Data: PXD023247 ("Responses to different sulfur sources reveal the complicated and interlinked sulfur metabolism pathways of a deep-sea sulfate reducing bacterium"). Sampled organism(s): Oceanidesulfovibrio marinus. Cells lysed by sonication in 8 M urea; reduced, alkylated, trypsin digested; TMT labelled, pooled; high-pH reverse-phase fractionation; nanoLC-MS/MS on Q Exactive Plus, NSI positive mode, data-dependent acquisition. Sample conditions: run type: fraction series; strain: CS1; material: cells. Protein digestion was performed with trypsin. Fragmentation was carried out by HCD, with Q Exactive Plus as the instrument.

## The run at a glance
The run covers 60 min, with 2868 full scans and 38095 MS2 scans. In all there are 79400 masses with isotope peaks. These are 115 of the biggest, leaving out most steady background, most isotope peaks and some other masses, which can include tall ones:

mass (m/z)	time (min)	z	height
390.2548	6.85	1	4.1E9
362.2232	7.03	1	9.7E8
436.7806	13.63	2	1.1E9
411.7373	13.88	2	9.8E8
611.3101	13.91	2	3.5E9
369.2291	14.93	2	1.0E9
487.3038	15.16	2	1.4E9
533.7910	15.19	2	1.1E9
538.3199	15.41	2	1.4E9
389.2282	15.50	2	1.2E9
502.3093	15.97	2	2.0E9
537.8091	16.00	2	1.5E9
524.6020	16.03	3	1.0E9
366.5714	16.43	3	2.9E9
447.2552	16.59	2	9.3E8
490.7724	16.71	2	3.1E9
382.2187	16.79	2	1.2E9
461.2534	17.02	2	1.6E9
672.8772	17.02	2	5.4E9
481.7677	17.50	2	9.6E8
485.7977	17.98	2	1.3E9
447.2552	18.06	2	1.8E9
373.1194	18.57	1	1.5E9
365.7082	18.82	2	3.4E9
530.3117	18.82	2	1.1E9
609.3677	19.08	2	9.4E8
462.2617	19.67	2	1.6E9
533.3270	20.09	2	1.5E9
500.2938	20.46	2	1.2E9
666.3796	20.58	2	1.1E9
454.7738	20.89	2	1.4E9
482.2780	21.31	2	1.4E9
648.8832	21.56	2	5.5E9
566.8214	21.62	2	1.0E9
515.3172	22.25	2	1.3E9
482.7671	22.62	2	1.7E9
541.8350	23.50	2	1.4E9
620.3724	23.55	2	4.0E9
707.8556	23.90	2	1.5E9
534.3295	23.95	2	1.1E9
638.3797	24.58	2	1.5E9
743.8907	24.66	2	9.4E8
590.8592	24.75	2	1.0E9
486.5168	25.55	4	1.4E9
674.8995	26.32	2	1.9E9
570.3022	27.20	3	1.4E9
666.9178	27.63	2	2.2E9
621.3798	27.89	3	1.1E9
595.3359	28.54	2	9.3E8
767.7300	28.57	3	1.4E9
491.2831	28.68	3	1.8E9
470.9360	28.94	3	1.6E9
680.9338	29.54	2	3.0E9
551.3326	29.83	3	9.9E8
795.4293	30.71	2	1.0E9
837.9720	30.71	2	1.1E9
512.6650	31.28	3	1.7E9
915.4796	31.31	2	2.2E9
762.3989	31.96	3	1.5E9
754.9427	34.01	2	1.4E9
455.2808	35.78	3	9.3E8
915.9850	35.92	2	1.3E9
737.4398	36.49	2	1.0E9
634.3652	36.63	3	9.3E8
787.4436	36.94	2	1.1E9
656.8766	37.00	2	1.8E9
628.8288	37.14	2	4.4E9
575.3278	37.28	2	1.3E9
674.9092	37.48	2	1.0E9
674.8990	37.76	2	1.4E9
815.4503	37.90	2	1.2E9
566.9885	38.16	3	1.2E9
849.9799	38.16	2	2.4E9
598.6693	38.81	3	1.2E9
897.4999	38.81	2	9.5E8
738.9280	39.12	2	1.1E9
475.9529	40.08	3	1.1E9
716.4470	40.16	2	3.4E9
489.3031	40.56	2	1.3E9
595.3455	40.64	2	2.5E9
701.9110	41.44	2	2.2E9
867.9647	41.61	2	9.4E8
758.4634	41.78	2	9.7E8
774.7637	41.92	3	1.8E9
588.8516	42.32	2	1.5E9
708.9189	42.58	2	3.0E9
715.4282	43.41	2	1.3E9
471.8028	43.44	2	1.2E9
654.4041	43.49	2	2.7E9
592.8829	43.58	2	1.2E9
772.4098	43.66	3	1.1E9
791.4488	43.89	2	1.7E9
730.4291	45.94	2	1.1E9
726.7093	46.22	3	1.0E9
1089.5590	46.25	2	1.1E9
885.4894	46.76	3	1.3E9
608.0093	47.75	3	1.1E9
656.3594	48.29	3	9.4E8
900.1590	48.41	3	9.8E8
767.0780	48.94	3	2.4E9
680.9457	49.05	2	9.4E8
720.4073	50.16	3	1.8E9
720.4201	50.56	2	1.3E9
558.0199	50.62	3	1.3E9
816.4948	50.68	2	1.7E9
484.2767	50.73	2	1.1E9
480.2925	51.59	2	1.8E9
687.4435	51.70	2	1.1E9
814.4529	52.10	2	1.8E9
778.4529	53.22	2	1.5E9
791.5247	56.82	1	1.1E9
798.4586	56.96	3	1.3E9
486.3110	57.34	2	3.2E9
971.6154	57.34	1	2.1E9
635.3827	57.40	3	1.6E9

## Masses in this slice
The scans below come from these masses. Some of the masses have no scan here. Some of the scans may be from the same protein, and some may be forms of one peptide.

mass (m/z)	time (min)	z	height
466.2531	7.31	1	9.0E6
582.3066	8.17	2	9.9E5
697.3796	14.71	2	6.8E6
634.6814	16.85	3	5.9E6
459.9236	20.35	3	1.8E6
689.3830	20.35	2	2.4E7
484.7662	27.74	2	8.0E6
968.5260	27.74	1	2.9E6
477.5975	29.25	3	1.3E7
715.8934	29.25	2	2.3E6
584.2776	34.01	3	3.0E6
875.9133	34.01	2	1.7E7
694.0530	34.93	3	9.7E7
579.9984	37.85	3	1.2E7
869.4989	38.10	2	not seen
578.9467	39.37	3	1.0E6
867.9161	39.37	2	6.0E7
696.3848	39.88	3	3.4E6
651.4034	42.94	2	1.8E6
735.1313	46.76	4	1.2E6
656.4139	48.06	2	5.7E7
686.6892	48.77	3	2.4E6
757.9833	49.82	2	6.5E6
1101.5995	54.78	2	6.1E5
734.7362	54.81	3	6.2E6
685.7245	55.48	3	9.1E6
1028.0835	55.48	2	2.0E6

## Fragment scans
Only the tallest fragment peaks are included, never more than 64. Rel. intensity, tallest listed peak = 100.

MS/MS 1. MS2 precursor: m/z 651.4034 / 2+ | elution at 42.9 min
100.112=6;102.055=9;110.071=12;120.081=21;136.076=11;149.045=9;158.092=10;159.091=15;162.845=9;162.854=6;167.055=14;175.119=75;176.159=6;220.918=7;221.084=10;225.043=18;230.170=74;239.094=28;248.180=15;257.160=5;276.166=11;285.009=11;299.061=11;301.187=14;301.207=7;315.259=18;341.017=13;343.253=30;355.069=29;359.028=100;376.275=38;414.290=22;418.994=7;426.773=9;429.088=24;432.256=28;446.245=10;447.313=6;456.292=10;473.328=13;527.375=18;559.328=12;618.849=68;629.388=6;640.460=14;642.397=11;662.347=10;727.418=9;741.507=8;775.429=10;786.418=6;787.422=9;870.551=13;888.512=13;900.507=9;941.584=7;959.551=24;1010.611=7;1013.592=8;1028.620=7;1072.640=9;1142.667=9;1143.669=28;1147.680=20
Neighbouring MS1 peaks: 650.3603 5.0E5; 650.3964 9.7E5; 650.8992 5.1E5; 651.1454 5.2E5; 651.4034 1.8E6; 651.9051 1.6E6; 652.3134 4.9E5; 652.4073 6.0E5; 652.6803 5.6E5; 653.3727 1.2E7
Identified fragments: 175.119 = y1; 432.256 = y4; 662.347 = y6; 775.429 = y7; 888.512 = y8; 959.551 = y9; 343.253 = b1; 414.290 = b2; 527.375 = b3; 640.460 = b4; 741.507 = b5; 870.551 = b6; 941.584 = b7; 1028.620 = b8; 158.092 = y1-NH3; 257.160 = y2-NH3; 1010.611 = b8-H2O; 315.259 = a1; 642.397 = parent-H2O²⁺; 102.055 = E immonium; 230.170 = cleaved tag
Peptide matches:
  (tmt)-LALITEASVR (prob. 99%)

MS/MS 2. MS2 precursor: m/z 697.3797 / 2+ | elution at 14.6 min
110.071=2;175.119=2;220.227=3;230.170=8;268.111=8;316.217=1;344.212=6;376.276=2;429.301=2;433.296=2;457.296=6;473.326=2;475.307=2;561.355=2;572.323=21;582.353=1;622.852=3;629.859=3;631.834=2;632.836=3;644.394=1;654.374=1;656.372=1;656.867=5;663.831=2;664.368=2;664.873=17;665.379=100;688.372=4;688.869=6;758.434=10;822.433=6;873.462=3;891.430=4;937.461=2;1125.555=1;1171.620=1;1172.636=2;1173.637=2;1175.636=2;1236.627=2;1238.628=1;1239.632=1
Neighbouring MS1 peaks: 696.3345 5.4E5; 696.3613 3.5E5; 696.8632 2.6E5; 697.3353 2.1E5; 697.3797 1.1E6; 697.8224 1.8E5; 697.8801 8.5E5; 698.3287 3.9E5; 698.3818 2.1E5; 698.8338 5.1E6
Identified fragments: 376.276 = y1; 433.296 = y2; 561.355 = y3; 822.433 = y5; 937.461 = y6; 344.212 = b1; 457.296 = b2; 572.323 = b3; 644.394 = y4-CH4SO; 758.434 = y5-CH4SO; 873.462 = y6-CH4SO; 316.217 = a1; 429.301 = a2; 665.379 = parent-CH4SO²⁺; 688.372 = parent-H2O²⁺; 688.869 = parent-NH3²⁺; 230.170 = cleaved tag
Peptide matches:
  (tmt)-NLN(deam)NM(ox)QGK(tmt) (prob. 99%)

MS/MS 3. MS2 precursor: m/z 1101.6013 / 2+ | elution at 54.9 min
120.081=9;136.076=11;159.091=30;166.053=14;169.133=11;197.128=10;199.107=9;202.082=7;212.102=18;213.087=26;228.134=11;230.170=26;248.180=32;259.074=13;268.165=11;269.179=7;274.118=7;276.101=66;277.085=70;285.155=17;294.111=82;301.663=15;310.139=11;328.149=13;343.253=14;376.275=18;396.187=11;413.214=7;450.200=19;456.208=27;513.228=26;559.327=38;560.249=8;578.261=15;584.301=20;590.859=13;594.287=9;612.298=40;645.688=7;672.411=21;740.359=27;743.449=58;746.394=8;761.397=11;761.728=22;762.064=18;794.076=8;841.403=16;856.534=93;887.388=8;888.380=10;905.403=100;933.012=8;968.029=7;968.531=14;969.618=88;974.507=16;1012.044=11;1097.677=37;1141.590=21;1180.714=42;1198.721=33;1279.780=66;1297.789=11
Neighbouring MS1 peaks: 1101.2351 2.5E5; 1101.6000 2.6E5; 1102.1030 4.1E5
Identified fragments: 166.053 = y1; 294.111 = y2; 450.200 = y4; 578.261 = y5; 905.403 = y8; 343.253 = b1; 559.327 = b3; 672.411 = b4; 743.449 = b5; 856.534 = b6; 969.618 = b7; 1097.677 = b8; 1198.721 = b9; 1297.789 = b10; 276.101 = y2-H2O; 277.085 = y2-NH3; 841.403 = y8-CH4SO; 887.388 = y8-H2O; 888.380 = y8-NH3; 1180.714 = b9-H2O; 1279.780 = b10-H2O; 169.133 = int(VP-CO); 197.128 = int(VP); 199.107 = int(PT); 228.134 = int(VQ); 285.155 = int(QGV); 310.139 = int(PTE-H2O); 328.149 = int(PTE); 413.214 = int(QGVQ); 456.208 = int(PTEQ); 513.228 = int(PTEQG); 612.298 = int(PTEQGV); 230.170 = cleaved tag
Peptide matches:
  (tmt)-LTDLALIQTVPTEQGVQM(ox) (prob. 99%)

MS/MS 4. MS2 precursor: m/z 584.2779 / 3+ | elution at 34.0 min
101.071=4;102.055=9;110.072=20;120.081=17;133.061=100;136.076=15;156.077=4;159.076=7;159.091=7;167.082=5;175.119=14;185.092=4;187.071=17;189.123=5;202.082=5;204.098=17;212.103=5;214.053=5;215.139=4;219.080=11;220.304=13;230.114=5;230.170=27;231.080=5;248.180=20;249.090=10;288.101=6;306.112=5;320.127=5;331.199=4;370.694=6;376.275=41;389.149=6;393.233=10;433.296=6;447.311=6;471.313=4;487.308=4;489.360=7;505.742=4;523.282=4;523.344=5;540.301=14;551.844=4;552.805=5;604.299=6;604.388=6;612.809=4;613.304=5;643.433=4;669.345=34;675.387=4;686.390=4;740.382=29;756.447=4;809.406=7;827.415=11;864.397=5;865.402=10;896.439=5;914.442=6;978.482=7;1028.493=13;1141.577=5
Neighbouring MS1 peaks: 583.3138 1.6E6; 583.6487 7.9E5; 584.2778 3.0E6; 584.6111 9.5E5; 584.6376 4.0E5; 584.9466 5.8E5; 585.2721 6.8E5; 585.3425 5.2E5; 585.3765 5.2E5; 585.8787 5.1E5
Identified fragments: 133.061 = y1; 204.098 = y2; 393.233 = b1; 540.301 = b2; 669.345 = b3; 740.382 = b4; 827.415 = b5; 914.442 = b6; 1028.493 = b7; 1141.577 = b8; 187.071 = y2-NH3; 809.406 = b5-H2O; 896.439 = b6-H2O; 159.076 = int(AS); 202.082 = int(SN); 212.103 = int(ASA-H2O); 215.139 = int(LT); 219.080 = int(M(ox)A); 230.114 = int(ASA); 231.080 = int(TM(ox)-H2O); 249.090 = int(TM(ox)); 288.101 = int(M(ox)AS-H2O); 306.112 = int(M(ox)AS); 320.127 = int(TM(ox)A); 102.055 = E immonium; 120.081 = F immonium; 136.076 = Y immonium; 230.170 = cleaved tag
Peptide matches:
  (tmt)-YFEASSNLTM(ox)ASAN (prob. 99%)

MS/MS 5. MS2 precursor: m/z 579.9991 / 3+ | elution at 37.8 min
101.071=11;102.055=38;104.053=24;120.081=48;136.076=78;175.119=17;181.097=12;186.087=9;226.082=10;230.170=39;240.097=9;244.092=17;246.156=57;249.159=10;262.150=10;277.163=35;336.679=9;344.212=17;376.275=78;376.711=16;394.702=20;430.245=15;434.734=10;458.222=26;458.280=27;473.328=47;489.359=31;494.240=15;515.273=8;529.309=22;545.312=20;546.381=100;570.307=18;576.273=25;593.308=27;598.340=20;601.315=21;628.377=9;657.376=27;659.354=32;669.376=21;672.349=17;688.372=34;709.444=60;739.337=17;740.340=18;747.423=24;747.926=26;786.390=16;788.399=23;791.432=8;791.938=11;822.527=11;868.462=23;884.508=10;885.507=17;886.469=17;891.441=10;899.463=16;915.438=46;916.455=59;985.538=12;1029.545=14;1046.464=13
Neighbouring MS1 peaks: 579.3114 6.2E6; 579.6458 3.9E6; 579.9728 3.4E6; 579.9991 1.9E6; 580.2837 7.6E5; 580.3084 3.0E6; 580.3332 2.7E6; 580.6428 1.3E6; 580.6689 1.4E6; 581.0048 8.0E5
Identified fragments: 376.275 = y1; 489.359 = y2; 546.381 = y3; 709.444 = y4; 822.527 = y5; 458.280 = b2; 545.312 = b3; 659.354 = b4; 788.399 = b5; 916.455 = b6; 1029.545 = b7; 101.071 = Q immonium; 102.055 = E immonium; 136.076 = Y immonium; 230.170 = cleaved tag
Peptide matches:
  (tmt)-DLSNEQLYGLK(tmt) (prob. 99%)

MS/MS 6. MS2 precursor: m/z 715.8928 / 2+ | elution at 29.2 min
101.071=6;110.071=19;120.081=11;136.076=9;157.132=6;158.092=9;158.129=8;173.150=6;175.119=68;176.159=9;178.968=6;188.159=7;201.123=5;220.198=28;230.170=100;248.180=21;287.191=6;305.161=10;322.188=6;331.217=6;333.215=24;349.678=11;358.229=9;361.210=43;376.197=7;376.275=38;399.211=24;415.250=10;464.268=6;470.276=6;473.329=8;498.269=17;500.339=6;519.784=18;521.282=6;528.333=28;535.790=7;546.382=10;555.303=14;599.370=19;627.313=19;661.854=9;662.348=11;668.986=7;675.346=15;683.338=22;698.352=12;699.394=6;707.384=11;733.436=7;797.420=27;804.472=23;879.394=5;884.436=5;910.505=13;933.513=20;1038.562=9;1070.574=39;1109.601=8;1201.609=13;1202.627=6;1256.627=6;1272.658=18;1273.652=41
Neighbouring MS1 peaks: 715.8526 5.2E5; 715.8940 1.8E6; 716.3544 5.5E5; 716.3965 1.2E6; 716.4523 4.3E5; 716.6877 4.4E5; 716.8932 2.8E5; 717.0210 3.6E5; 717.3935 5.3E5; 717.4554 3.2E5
Identified fragments: 175.119 = y1; 322.188 = y2; 521.282 = y4; 733.436 = y6; 804.472 = y7; 933.513 = y8; 1070.574 = y9; 535.790 = y9²⁺; 361.210 = b1; 498.269 = b2; 627.313 = b3; 698.352 = b4; 797.420 = b5; 399.211 = b5²⁺; 910.505 = b6; 1038.562 = b7; 519.784 = b7²⁺; 1109.601 = b8; 555.303 = b8²⁺; 158.092 = y1-NH3; 305.161 = y2-NH3; 376.197 = y3-NH3; 333.215 = a1; 470.276 = a2; 707.384 = parent-NH3²⁺; 101.071 = Q immonium; 110.071 = H immonium; 120.081 = F immonium; 230.170 = cleaved tag
Peptide matches:
  (tmt)-MHEAVIQAFR (prob. 99%)

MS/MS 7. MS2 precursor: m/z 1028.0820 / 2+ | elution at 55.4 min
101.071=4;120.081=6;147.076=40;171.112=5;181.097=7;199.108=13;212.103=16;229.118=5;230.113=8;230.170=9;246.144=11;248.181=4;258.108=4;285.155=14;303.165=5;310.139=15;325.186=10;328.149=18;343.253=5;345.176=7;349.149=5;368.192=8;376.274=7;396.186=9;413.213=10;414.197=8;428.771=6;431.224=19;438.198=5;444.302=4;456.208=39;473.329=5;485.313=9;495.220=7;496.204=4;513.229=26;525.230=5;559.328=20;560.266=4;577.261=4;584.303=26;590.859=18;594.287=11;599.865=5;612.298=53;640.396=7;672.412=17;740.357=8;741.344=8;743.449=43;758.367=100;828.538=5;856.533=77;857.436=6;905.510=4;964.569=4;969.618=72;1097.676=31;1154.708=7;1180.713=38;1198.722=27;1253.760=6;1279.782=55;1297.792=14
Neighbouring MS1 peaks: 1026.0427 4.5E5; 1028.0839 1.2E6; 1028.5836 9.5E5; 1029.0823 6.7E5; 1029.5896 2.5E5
Against scan 3, this peptide measures about 147.04 Da lighter. Recurring here: scan 3's b3, b4, b5, b6, b7, b8, b9 and b10. Moved by the same mass: that scan's y2 to 147.076 (y1 here), y4 to 303.165 (y3 here), y5 to 431.224 (y4 here), y8 to 758.367 (y7 here).
Identified fragments: 147.076 = y1; 246.144 = y2; 303.165 = y3; 431.224 = y4; 560.266 = y5; 758.367 = y7; 857.436 = y8; 343.253 = b1; 444.302 = b2; 559.328 = b3; 672.412 = b4; 743.449 = b5; 856.533 = b6; 969.618 = b7; 1097.676 = b8; 1198.722 = b9; 1297.792 = b10; 229.118 = y2-NH3; 285.155 = y3-H2O; 413.213 = y4-H2O; 414.197 = y4-NH3; 740.357 = y7-H2O; 741.344 = y7-NH3; 1180.713 = b9-H2O; 1279.782 = b10-H2O; 828.538 = a6; 171.112 = int(PT-CO); 181.097 = int(PT-H2O); 199.108 = int(PT); 212.103 = int(QT-H2O); 230.113 = int(QT); 258.108 = int(EQ); 310.139 = int(PTE-H2O); 328.149 = int(PTE); 456.208 = int(PTEQ); 513.229 = int(PTEQG); 612.298 = int(PTEQGV); 101.071 = Q immonium; 230.170 = cleaved tag
Peptide matches:
  (tmt)-LTDLALIQTVPTEQGVQ (prob. 99%)

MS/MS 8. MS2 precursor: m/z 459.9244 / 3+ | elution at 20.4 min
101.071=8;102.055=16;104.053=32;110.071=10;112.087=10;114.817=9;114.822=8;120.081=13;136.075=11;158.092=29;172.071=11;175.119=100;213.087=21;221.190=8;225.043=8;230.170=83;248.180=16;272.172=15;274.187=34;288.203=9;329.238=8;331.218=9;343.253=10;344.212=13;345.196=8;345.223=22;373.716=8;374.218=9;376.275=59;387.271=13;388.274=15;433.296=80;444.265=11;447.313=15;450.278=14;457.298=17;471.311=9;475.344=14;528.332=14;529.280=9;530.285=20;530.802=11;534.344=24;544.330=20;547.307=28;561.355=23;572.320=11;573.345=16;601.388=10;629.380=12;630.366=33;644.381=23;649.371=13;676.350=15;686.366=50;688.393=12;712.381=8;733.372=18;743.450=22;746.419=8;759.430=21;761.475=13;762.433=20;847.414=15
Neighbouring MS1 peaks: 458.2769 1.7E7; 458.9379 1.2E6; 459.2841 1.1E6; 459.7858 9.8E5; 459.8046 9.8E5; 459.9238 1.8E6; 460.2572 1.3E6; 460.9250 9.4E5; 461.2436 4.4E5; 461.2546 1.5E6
Compared with scan 2, this peptide measures about 15.99 Da lighter. Shared peaks include that scan's b1, b2, b3, y1, y2 and y3.
Identified fragments: 376.275 = y1; 433.296 = y2; 561.355 = y3; 344.212 = b1; 457.298 = b2; 572.320 = b3; 686.366 = b4; 544.330 = a3; 101.071 = Q immonium; 104.053 = M immonium; 230.170 = cleaved tag
Peptide matches:
  (tmt)-NLN(deam)NMQGK(tmt) (prob. 85%)
  (tmt)-NLNN(deam)MQGK(tmt) (prob. 10%)

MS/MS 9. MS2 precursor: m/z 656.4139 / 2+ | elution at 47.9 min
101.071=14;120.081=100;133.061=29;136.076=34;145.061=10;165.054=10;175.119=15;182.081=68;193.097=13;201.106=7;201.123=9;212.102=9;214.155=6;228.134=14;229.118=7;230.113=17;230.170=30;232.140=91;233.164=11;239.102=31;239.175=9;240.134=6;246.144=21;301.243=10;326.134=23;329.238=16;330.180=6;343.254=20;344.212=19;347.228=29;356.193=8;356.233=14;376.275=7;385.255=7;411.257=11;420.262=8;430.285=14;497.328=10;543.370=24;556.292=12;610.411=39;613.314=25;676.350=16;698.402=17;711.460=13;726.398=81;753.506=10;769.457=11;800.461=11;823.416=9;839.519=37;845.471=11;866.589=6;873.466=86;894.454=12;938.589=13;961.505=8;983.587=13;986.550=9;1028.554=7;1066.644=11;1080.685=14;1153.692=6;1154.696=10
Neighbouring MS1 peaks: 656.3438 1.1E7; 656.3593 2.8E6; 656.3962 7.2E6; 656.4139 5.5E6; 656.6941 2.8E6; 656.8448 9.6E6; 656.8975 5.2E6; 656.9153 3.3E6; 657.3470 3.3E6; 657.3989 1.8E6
Identified fragments: 175.119 = y1; 232.140 = y2; 769.457 = y7; 983.587 = y9; 329.238 = b1; 430.285 = b2; 543.370 = b3; 753.506 = b5; 866.589 = b6; 1080.685 = b8; 301.243 = a1; 230.170 = cleaved tag
Peptide matches:
  (tmt)-VTLPIIVDGR (prob. 99%)

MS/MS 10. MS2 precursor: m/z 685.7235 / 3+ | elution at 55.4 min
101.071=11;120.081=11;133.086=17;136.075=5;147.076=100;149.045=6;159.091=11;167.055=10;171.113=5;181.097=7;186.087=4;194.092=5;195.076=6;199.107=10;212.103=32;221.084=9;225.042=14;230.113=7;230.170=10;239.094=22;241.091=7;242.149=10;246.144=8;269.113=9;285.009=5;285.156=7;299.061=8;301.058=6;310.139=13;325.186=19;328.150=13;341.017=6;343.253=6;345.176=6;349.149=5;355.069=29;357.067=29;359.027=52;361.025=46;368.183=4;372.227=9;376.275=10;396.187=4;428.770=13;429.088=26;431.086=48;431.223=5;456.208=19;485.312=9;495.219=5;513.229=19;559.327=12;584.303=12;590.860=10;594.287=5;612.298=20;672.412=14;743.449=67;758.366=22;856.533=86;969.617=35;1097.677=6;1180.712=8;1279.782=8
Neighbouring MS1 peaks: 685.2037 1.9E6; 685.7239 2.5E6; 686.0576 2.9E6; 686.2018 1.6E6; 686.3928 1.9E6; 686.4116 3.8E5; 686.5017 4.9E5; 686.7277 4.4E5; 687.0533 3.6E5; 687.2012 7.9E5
Same neutral mass as scan 7, in a different charge state and at about the same time. Shared peaks include that scan's b5, b6, b7, b8, y1, y2, y4 and y7.
Identified fragments: 147.076 = y1; 246.144 = y2; 431.223 = y4; 758.366 = y7; 343.253 = b1; 559.327 = b3; 672.412 = b4; 743.449 = b5; 856.533 = b6; 969.617 = b7; 1097.677 = b8; 285.156 = y3-H2O; 1180.712 = b9-H2O; 1279.782 = b10-H2O; 310.139 = int(PTE-H2O); 328.150 = int(PTE); 456.208 = int(PTEQ); 513.229 = int(PTEQG); 612.298 = int(PTEQGV); 101.071 = Q immonium; 230.170 = cleaved tag
Peptide matches:
  (tmt)-LTDLALIQTVPTEQGVQ (prob. 99%)

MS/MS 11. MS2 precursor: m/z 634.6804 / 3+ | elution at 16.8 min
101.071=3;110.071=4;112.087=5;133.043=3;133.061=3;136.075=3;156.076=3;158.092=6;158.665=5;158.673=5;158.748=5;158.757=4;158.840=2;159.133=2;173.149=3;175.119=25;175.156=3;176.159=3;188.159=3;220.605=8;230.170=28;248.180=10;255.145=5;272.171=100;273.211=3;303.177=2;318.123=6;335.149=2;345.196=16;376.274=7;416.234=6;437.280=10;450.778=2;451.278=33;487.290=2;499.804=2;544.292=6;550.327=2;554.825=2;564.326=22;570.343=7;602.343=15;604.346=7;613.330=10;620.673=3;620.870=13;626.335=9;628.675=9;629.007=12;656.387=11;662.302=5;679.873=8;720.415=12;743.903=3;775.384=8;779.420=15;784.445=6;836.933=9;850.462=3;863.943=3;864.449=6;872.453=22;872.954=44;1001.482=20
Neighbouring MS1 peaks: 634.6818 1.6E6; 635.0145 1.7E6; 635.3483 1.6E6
Identified fragments: 175.119 = y1; 335.149 = y2; 662.302 = y5; 775.384 = y6; 1001.482 = y8; 679.873 = y9²⁺; 743.903 = y10²⁺; 779.420 = y11²⁺; 345.196 = b1; 416.234 = b2; 544.292 = b3; 451.278 = b4²⁺; 499.804 = b5²⁺; 564.326 = b6²⁺; 620.870 = b7²⁺; 656.387 = b8²⁺; 720.415 = b9²⁺; 784.445 = b10²⁺; 158.092 = y1-NH3; 318.123 = y2-NH3; 628.675 = parent-H2O³⁺; 629.007 = parent-NH3³⁺; 101.071 = Q immonium; 112.087 = R-NH3 immonium; 133.043 = C(cam) immonium; 230.170 = cleaved tag
Peptide matches:
  (tmt)-DAQK(tmt)PELAQQC(cam)R (prob. 99%)

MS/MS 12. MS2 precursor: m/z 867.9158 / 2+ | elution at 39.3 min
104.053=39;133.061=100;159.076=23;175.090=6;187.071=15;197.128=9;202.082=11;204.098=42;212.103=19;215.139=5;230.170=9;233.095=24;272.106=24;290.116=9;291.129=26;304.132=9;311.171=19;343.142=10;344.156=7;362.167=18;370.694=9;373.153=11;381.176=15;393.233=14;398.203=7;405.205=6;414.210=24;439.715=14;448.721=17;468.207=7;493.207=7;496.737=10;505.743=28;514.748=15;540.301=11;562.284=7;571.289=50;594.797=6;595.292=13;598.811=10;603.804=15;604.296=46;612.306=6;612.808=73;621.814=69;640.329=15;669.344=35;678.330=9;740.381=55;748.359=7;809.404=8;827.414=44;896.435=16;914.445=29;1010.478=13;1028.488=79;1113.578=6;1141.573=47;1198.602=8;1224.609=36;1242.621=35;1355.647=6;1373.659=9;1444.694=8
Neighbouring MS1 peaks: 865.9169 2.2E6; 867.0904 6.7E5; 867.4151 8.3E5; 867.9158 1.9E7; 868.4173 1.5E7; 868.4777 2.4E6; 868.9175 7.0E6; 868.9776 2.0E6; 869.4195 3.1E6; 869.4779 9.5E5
Relative to scan 4, this peptide measures about 15.99 Da lighter. Recurring here: scan 4's b3, b4, b5, b6, b7, b8, y1 and y2.
Identified fragments: 133.061 = y1; 204.098 = y2; 291.129 = y3; 362.167 = y4; 493.207 = y5; 393.233 = b1; 540.301 = b2; 669.344 = b3; 740.381 = b4; 827.414 = b5; 914.445 = b6; 1028.488 = b7; 1141.573 = b8; 1242.621 = b9; 1373.659 = b10; 1444.694 = b11; 187.071 = y2-NH3; 344.156 = y4-H2O; 809.404 = b5-H2O; 896.435 = b6-H2O; 1010.478 = b7-H2O; 1224.609 = b9-H2O; 1355.647 = b10-H2O; 1113.578 = a8; 159.076 = int(AS); 197.128 = int(LT-H2O); 202.082 = int(SN); 215.139 = int(LT); 233.095 = int(TM); 272.106 = int(MAS-H2O); 290.116 = int(MAS); 304.132 = int(TMA); 104.053 = M immonium; 230.170 = cleaved tag
Peptide matches:
  (tmt)-YFEASSNLTMASAN (prob. 99%)

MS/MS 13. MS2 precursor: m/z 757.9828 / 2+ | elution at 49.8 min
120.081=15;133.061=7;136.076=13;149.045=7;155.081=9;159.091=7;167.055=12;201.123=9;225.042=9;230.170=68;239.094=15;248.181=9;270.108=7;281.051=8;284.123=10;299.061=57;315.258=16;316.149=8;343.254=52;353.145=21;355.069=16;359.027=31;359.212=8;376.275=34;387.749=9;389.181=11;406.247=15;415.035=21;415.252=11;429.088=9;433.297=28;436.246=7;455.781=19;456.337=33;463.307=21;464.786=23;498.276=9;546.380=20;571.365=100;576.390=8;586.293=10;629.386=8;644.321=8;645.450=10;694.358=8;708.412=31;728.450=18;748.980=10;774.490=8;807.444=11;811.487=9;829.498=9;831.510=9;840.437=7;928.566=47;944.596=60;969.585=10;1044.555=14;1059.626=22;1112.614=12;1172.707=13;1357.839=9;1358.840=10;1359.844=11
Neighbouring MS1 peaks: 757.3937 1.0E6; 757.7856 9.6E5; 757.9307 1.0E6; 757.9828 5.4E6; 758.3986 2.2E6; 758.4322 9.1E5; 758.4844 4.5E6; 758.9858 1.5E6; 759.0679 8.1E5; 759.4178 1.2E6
Identified fragments: 376.275 = y1; 433.297 = y2; 546.380 = y3; 645.450 = y4; 944.596 = y7; 1059.626 = y8; 1172.707 = y9; 343.254 = b1; 456.337 = b2; 571.365 = b3; 969.585 = b7; 315.258 = a1; 748.980 = parent-H2O²⁺; 230.170 = cleaved tag
Peptide matches:
  (tmt)-LIN(deam)GELVLGK(tmt) (prob. 99%)

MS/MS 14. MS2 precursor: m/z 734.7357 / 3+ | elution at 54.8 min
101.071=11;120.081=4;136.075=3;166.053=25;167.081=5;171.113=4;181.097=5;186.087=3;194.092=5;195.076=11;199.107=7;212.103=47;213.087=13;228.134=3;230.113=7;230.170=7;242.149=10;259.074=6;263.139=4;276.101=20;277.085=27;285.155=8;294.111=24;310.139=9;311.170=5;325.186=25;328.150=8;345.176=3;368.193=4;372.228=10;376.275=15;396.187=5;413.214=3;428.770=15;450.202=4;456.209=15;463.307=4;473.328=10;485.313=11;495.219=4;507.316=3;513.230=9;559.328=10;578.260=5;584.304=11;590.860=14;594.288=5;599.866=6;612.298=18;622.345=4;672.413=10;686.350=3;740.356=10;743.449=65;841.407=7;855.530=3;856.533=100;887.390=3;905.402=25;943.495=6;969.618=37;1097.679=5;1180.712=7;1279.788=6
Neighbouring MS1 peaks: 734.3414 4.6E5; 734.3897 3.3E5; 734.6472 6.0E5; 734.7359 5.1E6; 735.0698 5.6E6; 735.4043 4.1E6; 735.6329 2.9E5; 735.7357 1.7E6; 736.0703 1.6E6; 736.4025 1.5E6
Same neutral mass as scan 3, in a different charge state and at about the same time. Shared peaks include scan 3's b6, b7, b8, y1, y2, y4, y5 and y8.
Identified fragments: 166.053 = y1; 294.111 = y2; 450.202 = y4; 578.260 = y5; 905.402 = y8; 559.328 = b3; 672.413 = b4; 743.449 = b5; 856.533 = b6; 969.618 = b7; 1097.679 = b8; 230.113 = y2-CH4SO; 276.101 = y2-H2O; 277.085 = y2-NH3; 841.407 = y8-CH4SO; 887.390 = y8-H2O; 1180.712 = b9-H2O; 1279.788 = b10-H2O; 171.113 = int(PT-CO); 181.097 = int(PT-H2O); 186.087 = int(QG); 199.107 = int(PT); 228.134 = int(VQ); 242.149 = int(IQ); 285.155 = int(QGV); 310.139 = int(PTE-H2O); 328.150 = int(PTE); 413.214 = int(QGVQ); 456.209 = int(PTEQ); 513.230 = int(PTEQG); 612.298 = int(PTEQGV); 101.071 = Q immonium; 230.170 = cleaved tag
Peptide matches:
  (tmt)-LTDLALIQTVPTEQGVQM(ox) (prob. 99%)

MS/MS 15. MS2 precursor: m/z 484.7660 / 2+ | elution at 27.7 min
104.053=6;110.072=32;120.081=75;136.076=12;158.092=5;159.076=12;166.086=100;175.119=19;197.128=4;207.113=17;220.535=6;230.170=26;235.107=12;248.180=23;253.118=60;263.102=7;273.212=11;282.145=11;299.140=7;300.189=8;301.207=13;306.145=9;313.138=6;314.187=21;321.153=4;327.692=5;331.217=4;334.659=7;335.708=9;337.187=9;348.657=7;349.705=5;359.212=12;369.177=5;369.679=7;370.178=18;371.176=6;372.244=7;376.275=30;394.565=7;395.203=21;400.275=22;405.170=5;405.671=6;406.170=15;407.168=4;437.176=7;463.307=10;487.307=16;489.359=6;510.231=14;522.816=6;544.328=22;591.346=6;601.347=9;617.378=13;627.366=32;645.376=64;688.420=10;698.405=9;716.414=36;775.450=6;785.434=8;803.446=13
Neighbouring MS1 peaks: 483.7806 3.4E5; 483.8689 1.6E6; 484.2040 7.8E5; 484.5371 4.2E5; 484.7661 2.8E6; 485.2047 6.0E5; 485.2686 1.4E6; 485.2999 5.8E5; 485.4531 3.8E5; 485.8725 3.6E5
Identified fragments: 166.086 = y1; 253.118 = y2; 301.207 = b1; 400.275 = b2; 487.307 = b3; 544.328 = b4; 645.376 = b5; 716.414 = b6; 803.446 = b7; 235.107 = y2-H2O; 306.145 = y3-H2O; 627.366 = b5-H2O; 698.405 = b6-H2O; 785.434 = b7-H2O; 273.212 = a1; 617.378 = a5; 688.420 = a6; 775.450 = a7; 159.076 = int(GT); 120.081 = F immonium; 230.170 = cleaved tag
Peptide matches:
  (tmt)-AVSGTASF (prob. 99%)

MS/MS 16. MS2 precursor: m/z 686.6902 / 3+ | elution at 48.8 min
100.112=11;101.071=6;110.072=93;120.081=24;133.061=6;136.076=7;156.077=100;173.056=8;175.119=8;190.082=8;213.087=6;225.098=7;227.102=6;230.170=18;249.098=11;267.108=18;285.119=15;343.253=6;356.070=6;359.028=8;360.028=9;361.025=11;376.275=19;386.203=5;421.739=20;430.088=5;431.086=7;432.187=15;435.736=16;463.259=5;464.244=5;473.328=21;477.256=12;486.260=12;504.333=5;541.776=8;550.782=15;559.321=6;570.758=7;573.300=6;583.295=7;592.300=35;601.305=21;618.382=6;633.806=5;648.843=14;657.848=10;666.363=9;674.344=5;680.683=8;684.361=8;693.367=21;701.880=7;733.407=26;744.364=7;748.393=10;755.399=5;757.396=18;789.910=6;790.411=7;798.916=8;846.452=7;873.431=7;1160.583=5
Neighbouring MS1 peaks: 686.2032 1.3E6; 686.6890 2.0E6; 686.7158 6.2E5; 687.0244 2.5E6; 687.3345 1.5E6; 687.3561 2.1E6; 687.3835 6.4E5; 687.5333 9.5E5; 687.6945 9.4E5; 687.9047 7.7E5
Identified fragments: 156.077 = y1; 285.119 = y2; 432.187 = y3; 744.364 = y6; 618.382 = b3; 733.407 = b4; 435.736 = b5²⁺; 486.260 = b6²⁺; 550.782 = b7²⁺; 601.305 = b8²⁺; 657.848 = b9²⁺; 693.367 = b10²⁺; 757.396 = b11²⁺; 267.108 = y2-H2O; 477.256 = b6-H2O²⁺; 541.776 = b7-H2O²⁺; 592.300 = b8-H2O²⁺; 648.843 = b9-H2O²⁺; 684.361 = b10-H2O²⁺; 748.393 = b11-H2O²⁺; 680.683 = parent-H2O³⁺; 101.071 = Q immonium; 110.072 = H immonium; 120.081 = F immonium; 230.170 = cleaved tag
Peptide matches:
  (tmt)-FLQDHTETIAQIFEH (prob. 98%)

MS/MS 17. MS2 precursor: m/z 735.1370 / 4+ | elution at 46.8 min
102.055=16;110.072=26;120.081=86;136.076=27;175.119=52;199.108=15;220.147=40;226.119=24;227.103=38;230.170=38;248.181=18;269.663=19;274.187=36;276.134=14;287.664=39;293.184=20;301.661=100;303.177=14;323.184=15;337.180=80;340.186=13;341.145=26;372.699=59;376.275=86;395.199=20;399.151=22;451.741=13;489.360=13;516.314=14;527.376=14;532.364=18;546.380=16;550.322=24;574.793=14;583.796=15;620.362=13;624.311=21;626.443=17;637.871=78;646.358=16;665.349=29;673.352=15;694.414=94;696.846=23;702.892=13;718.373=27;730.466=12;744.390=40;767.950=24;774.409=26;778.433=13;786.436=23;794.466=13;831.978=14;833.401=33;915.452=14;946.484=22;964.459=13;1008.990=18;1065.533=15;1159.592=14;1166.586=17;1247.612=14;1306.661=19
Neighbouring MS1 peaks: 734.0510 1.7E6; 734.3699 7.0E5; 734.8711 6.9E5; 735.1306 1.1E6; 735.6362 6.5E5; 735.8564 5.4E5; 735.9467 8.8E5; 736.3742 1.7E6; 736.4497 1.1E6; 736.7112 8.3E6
Identified fragments: nothing assigned
Peptide matches: no reliable match

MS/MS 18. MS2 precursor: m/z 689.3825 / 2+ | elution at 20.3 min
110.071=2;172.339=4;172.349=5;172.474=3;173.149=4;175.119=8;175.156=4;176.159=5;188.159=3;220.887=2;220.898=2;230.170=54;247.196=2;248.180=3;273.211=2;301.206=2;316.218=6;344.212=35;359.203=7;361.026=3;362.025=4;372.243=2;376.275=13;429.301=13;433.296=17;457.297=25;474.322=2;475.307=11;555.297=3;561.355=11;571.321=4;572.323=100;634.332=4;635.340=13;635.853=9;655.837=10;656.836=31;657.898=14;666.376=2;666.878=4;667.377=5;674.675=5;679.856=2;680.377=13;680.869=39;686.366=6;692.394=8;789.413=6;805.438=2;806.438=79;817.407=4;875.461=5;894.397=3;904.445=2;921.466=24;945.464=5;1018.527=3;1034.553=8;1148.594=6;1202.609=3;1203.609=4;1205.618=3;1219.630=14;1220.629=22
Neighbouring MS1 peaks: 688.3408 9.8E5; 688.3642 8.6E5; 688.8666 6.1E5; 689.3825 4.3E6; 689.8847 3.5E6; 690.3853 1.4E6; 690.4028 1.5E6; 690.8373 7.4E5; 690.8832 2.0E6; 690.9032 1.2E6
The same neutral mass as scan 8, in a different charge state and at about the same time. Recurring here: that scan's b1, b2, b3, b4, y1, y2 and y3.
Identified fragments: 376.275 = y1; 433.296 = y2; 561.355 = y3; 692.394 = y4; 806.438 = y5; 921.466 = y6; 1034.553 = y7; 344.212 = b1; 457.297 = b2; 572.323 = b3; 686.366 = b4; 817.407 = b5; 945.464 = b6; 789.413 = y5-NH3; 904.445 = y6-NH3; 555.297 = b3-NH3; 316.218 = a1; 429.301 = a2; 680.377 = parent-H2O²⁺; 680.869 = parent-NH3²⁺; 230.170 = cleaved tag
Peptide matches:
  (tmt)-NLN(deam)NMQGK(tmt) (prob. 99%)

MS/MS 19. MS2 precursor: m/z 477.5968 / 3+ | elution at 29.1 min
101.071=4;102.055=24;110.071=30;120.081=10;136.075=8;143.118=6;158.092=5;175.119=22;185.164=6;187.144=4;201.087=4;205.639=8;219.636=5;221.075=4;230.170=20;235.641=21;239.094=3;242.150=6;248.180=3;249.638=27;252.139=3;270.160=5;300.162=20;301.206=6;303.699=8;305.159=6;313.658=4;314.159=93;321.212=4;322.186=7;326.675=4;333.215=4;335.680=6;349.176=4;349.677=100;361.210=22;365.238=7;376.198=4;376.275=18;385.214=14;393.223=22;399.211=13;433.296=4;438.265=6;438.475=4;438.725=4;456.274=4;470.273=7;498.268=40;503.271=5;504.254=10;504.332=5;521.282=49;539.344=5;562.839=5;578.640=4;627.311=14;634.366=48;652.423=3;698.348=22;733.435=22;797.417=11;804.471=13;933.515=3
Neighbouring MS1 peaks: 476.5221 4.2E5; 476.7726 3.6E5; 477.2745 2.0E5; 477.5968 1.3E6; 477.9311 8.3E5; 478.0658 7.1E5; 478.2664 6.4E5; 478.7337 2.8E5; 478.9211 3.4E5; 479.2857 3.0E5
Same neutral mass as scan 6, in a different charge state and at about the same time. Shared peaks include that scan's b5, b5²⁺, y1, y2, y4, y6, y7 and y8.
Identified fragments: 175.119 = y1; 322.186 = y2; 393.223 = y3; 521.282 = y4; 634.366 = y5; 733.435 = y6; 804.471 = y7; 933.515 = y8; 361.210 = b1; 498.268 = b2; 249.638 = b2²⁺; 627.311 = b3; 314.159 = b3²⁺; 698.348 = b4; 349.677 = b4²⁺; 797.417 = b5; 399.211 = b5²⁺; 158.092 = y1-NH3; 305.159 = y2-NH3; 376.198 = y3-NH3; 503.271 = y4-H2O; 504.254 = y4-NH3; 333.215 = a1; 470.273 = a2; 201.087 = int(EA); 242.150 = int(IQ); 101.071 = Q immonium; 102.055 = E immonium; 110.071 = H immonium; 120.081 = F immonium; 230.170 = cleaved tag
Peptide matches:
  (tmt)-MHEAVIQAFR (prob. 99%)

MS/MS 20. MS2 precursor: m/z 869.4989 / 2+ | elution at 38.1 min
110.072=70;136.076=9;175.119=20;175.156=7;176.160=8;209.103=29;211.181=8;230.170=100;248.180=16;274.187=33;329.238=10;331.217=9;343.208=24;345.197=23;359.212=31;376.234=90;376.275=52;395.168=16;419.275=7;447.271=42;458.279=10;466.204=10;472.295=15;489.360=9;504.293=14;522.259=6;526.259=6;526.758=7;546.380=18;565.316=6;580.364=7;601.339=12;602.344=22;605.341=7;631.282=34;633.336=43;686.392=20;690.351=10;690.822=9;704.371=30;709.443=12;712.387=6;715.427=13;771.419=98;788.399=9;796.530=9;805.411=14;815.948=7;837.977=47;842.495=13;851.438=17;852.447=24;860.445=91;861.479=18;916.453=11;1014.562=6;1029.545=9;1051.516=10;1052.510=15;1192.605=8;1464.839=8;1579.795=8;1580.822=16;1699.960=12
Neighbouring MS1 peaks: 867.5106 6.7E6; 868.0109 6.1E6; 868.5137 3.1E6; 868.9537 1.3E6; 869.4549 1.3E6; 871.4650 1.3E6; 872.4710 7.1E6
Same neutral mass as scan 5, at another charge and at about the same time. The peaks in common include that scan's b2, b5, b6, b7, y1, y2, y3 and y4.
Identified fragments: 376.275 = y1; 489.360 = y2; 546.380 = y3; 709.443 = y4; 345.197 = b1; 458.279 = b2; 788.399 = b5; 916.453 = b6; 1029.545 = b7; 1192.605 = b8; 136.076 = Y immonium; 230.170 = cleaved tag
Peptide matches:
  (tmt)-DLSNEQLYGLK(tmt) (prob. 90%)

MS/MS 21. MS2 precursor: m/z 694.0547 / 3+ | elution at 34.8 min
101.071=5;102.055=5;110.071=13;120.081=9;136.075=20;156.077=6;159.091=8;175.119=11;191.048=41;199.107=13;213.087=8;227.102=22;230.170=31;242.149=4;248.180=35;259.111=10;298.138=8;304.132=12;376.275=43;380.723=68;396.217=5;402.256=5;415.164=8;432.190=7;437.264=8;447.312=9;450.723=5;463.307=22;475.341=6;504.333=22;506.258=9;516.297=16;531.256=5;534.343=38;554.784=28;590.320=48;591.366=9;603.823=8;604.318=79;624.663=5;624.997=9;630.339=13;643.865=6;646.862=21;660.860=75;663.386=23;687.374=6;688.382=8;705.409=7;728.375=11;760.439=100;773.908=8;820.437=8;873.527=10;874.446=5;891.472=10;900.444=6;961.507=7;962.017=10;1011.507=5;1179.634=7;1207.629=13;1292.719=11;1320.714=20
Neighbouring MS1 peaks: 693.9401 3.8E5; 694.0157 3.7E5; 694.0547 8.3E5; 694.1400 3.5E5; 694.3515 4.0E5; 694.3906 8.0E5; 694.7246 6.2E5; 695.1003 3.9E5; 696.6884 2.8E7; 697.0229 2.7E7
Identified fragments: 376.275 = y1; 463.307 = y2; 534.343 = y3; 663.386 = y4; 760.439 = y5; 380.723 = y5²⁺; 873.527 = y6; 437.264 = y6²⁺; 396.217 = b4²⁺; 1011.507 = b6; 506.258 = b6²⁺; 554.784 = b7²⁺; 1207.629 = b8; 604.318 = b8²⁺; 1320.714 = b9; 660.860 = b9²⁺; 773.908 = b11²⁺; 1179.634 = a8; 1292.719 = a9; 688.382 = parent-NH3³⁺; 199.107 = int(PE-CO); 227.102 = int(PE); 298.138 = int(PEA); 102.055 = E immonium; 120.081 = F immonium; 136.075 = Y immonium; 230.170 = cleaved tag
Peptide matches:
  (tmt)-FREEYGPVLPEASK(tmt) (prob. 99%)

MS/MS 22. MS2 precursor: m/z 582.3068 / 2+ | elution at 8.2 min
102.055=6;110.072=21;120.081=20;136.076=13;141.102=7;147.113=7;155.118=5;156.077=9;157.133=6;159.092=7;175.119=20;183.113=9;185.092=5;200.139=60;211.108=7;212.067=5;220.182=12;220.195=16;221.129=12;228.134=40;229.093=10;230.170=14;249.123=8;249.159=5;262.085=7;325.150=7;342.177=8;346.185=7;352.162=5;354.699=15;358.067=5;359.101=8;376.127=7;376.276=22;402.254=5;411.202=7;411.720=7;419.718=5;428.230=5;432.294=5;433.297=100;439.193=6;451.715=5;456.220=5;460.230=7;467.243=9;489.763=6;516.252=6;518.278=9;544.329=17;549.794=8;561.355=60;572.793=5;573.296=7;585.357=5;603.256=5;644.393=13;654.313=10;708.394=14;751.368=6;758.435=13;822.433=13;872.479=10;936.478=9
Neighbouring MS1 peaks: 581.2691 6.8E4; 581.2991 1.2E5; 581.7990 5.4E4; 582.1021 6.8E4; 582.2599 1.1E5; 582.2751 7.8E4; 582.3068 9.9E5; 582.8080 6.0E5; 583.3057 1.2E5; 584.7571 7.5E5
Relative to scan 2, the neutral mass is about 230.15 Da lighter. Recurring here: scan 2's y1, y2, y3 and y5. Moved by the same mass: scan 2's b3 to 342.177.
Identified fragments: 376.276 = y1; 433.297 = y2; 561.355 = y3; 708.394 = y4; 354.699 = y4²⁺; 822.433 = y5; 411.720 = y5²⁺; 936.478 = y6; 228.134 = b2; 342.177 = b3; 456.220 = b4; 603.256 = b5; 544.329 = y3-NH3; 644.393 = y4-CH4SO; 346.185 = y4-NH3²⁺; 758.435 = y5-CH4SO; 872.479 = y6-CH4SO; 460.230 = y6-NH3²⁺; 211.108 = b2-NH3; 325.150 = b3-NH3; 439.193 = b4-NH3; 200.139 = a2; 573.296 = parent-H2O²⁺; 229.093 = int(NN); 262.085 = int(NM(ox)); 376.127 = int(NNM(ox)); 230.170 = cleaved tag
Peptide matches:
  NLNNM(ox)QGK(tmt) (prob. 99%)

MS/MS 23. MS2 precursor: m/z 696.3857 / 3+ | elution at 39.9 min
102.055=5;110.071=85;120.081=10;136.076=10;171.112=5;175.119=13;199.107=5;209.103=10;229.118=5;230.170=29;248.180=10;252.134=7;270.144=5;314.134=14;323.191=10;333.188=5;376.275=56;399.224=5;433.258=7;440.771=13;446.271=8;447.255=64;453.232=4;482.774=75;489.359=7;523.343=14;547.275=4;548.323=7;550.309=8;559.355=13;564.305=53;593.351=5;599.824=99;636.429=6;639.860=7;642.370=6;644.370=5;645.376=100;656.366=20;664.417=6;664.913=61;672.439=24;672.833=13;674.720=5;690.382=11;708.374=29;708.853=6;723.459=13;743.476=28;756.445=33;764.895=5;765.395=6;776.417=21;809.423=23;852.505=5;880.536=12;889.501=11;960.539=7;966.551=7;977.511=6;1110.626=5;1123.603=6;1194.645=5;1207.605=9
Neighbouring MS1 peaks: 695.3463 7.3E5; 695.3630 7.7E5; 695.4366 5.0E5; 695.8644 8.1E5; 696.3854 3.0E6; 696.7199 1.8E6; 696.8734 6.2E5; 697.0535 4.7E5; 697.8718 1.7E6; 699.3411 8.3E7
Identified fragments: 175.119 = y1; 333.188 = y3; 446.271 = y4; 559.355 = y5; 672.439 = y6; 743.476 = y7; 880.536 = y8; 440.771 = y8²⁺; 1110.626 = y10; 639.860 = y12²⁺; 690.382 = y13²⁺; 593.351 = b3; 708.374 = b4; 809.423 = b5; 977.511 = b7; 1207.605 = b9; 672.833 = b10²⁺; 764.895 = b12²⁺; 252.134 = int(TPA-H2O); 270.144 = int(TPA); 314.134 = int(DTP); 102.055 = E immonium; 110.071 = H immonium; 136.076 = Y immonium; 230.170 = cleaved tag; 765.395 = b12²⁺ iso1
Peptide matches:
  (tmt)-SYLDTPATEHALLLTGR (prob. 99%)

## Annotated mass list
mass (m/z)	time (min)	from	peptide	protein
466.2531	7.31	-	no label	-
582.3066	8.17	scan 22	NLNNM(ox)QGK(tmt)	Uncharacterized protein (A0A6P1ZN31)
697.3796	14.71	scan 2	(tmt)-NLN(deam)NM(ox)QGK(tmt)	Uncharacterized protein (A0A6P1ZN31)
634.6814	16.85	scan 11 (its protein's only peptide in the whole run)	(tmt)-DAQK(tmt)PELAQQC(cam)R	Tetratricopeptide repeat protein (A0A6P1ZN43) (rests on one peptide)
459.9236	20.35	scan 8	(tmt)-NLN(deam)NMQGK(tmt) (site uncertain)	Uncharacterized protein (A0A6P1ZN31)
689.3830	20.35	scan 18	(tmt)-NLN(deam)NMQGK(tmt)	Uncharacterized protein (A0A6P1ZN31)
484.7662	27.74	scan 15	(tmt)-AVSGTASF	KAP NTPase domain-containing protein (A0ABX6NCH2)
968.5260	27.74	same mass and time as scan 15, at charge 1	(tmt)-AVSGTASF	KAP NTPase domain-containing protein (A0ABX6NCH2)
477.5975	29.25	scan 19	(tmt)-MHEAVIQAFR	KAP NTPase domain-containing protein (A0ABX6NCH2)
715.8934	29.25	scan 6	(tmt)-MHEAVIQAFR	KAP NTPase domain-containing protein (A0ABX6NCH2)
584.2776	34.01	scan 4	(tmt)-YFEASSNLTM(ox)ASAN	Uncharacterized protein (A0A6P1ZN31)
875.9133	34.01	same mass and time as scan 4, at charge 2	(tmt)-YFEASSNLTM(ox)ASAN	Uncharacterized protein (A0A6P1ZN31)
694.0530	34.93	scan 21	(tmt)-FREEYGPVLPEASK(tmt)	KAP NTPase domain-containing protein (A0ABX6NCH2)
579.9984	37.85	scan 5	(tmt)-DLSNEQLYGLK(tmt)	KAP NTPase domain-containing protein (A0ABX6NCH2)
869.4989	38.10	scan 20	(tmt)-DLSNEQLYGLK(tmt)	KAP NTPase domain-containing protein (A0ABX6NCH2)
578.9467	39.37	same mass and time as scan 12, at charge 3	(tmt)-YFEASSNLTMASAN	Uncharacterized protein (A0A6P1ZN31)
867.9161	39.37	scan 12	(tmt)-YFEASSNLTMASAN	Uncharacterized protein (A0A6P1ZN31)
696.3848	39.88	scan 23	(tmt)-SYLDTPATEHALLLTGR	KAP NTPase domain-containing protein (A0ABX6NCH2)
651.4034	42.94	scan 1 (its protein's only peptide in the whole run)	(tmt)-LALITEASVR	FAD-binding protein (A0ABX6NEQ8) (rests on one peptide)
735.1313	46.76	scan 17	no label	-
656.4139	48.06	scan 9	(tmt)-VTLPIIVDGR	KAP NTPase domain-containing protein (A0ABX6NCH2)
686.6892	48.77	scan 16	(tmt)-FLQDHTETIAQIFEH	KAP NTPase domain-containing protein (A0ABX6NCH2)
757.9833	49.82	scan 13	(tmt)-LIN(deam)GELVLGK(tmt)	Uncharacterized protein (A0A6P1ZN31)
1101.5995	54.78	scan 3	(tmt)-LTDLALIQTVPTEQGVQM(ox)	Uncharacterized protein (A0A6P1ZN31)
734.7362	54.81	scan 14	(tmt)-LTDLALIQTVPTEQGVQM(ox)	Uncharacterized protein (A0A6P1ZN31)
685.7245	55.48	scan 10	(tmt)-LTDLALIQTVPTEQGVQ	Uncharacterized protein (A0A6P1ZN31)
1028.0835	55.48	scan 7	(tmt)-LTDLALIQTVPTEQGVQ	Uncharacterized protein (A0A6P1ZN31)

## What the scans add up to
- Scans 2, 3, 4, 7, 8, 10, 12, 13, 14, 18 and 22: 5 peptides of Uncharacterized protein (DQK91_02230, A0A6P1ZN31). These scans cover residues 10-19, 27-44, 81-94 and 98-105 of its 118 residues.
- Scans 5, 6, 9, 15, 16, 19, 20, 21 and 23: 7 peptides of KAP NTPase domain-containing protein (E8L03_04875, A0ABX6NCH2). These scans cover residues 1-27, 88-95, 100-113, 209-223, 443-452 and 527-537 of its 600 residues.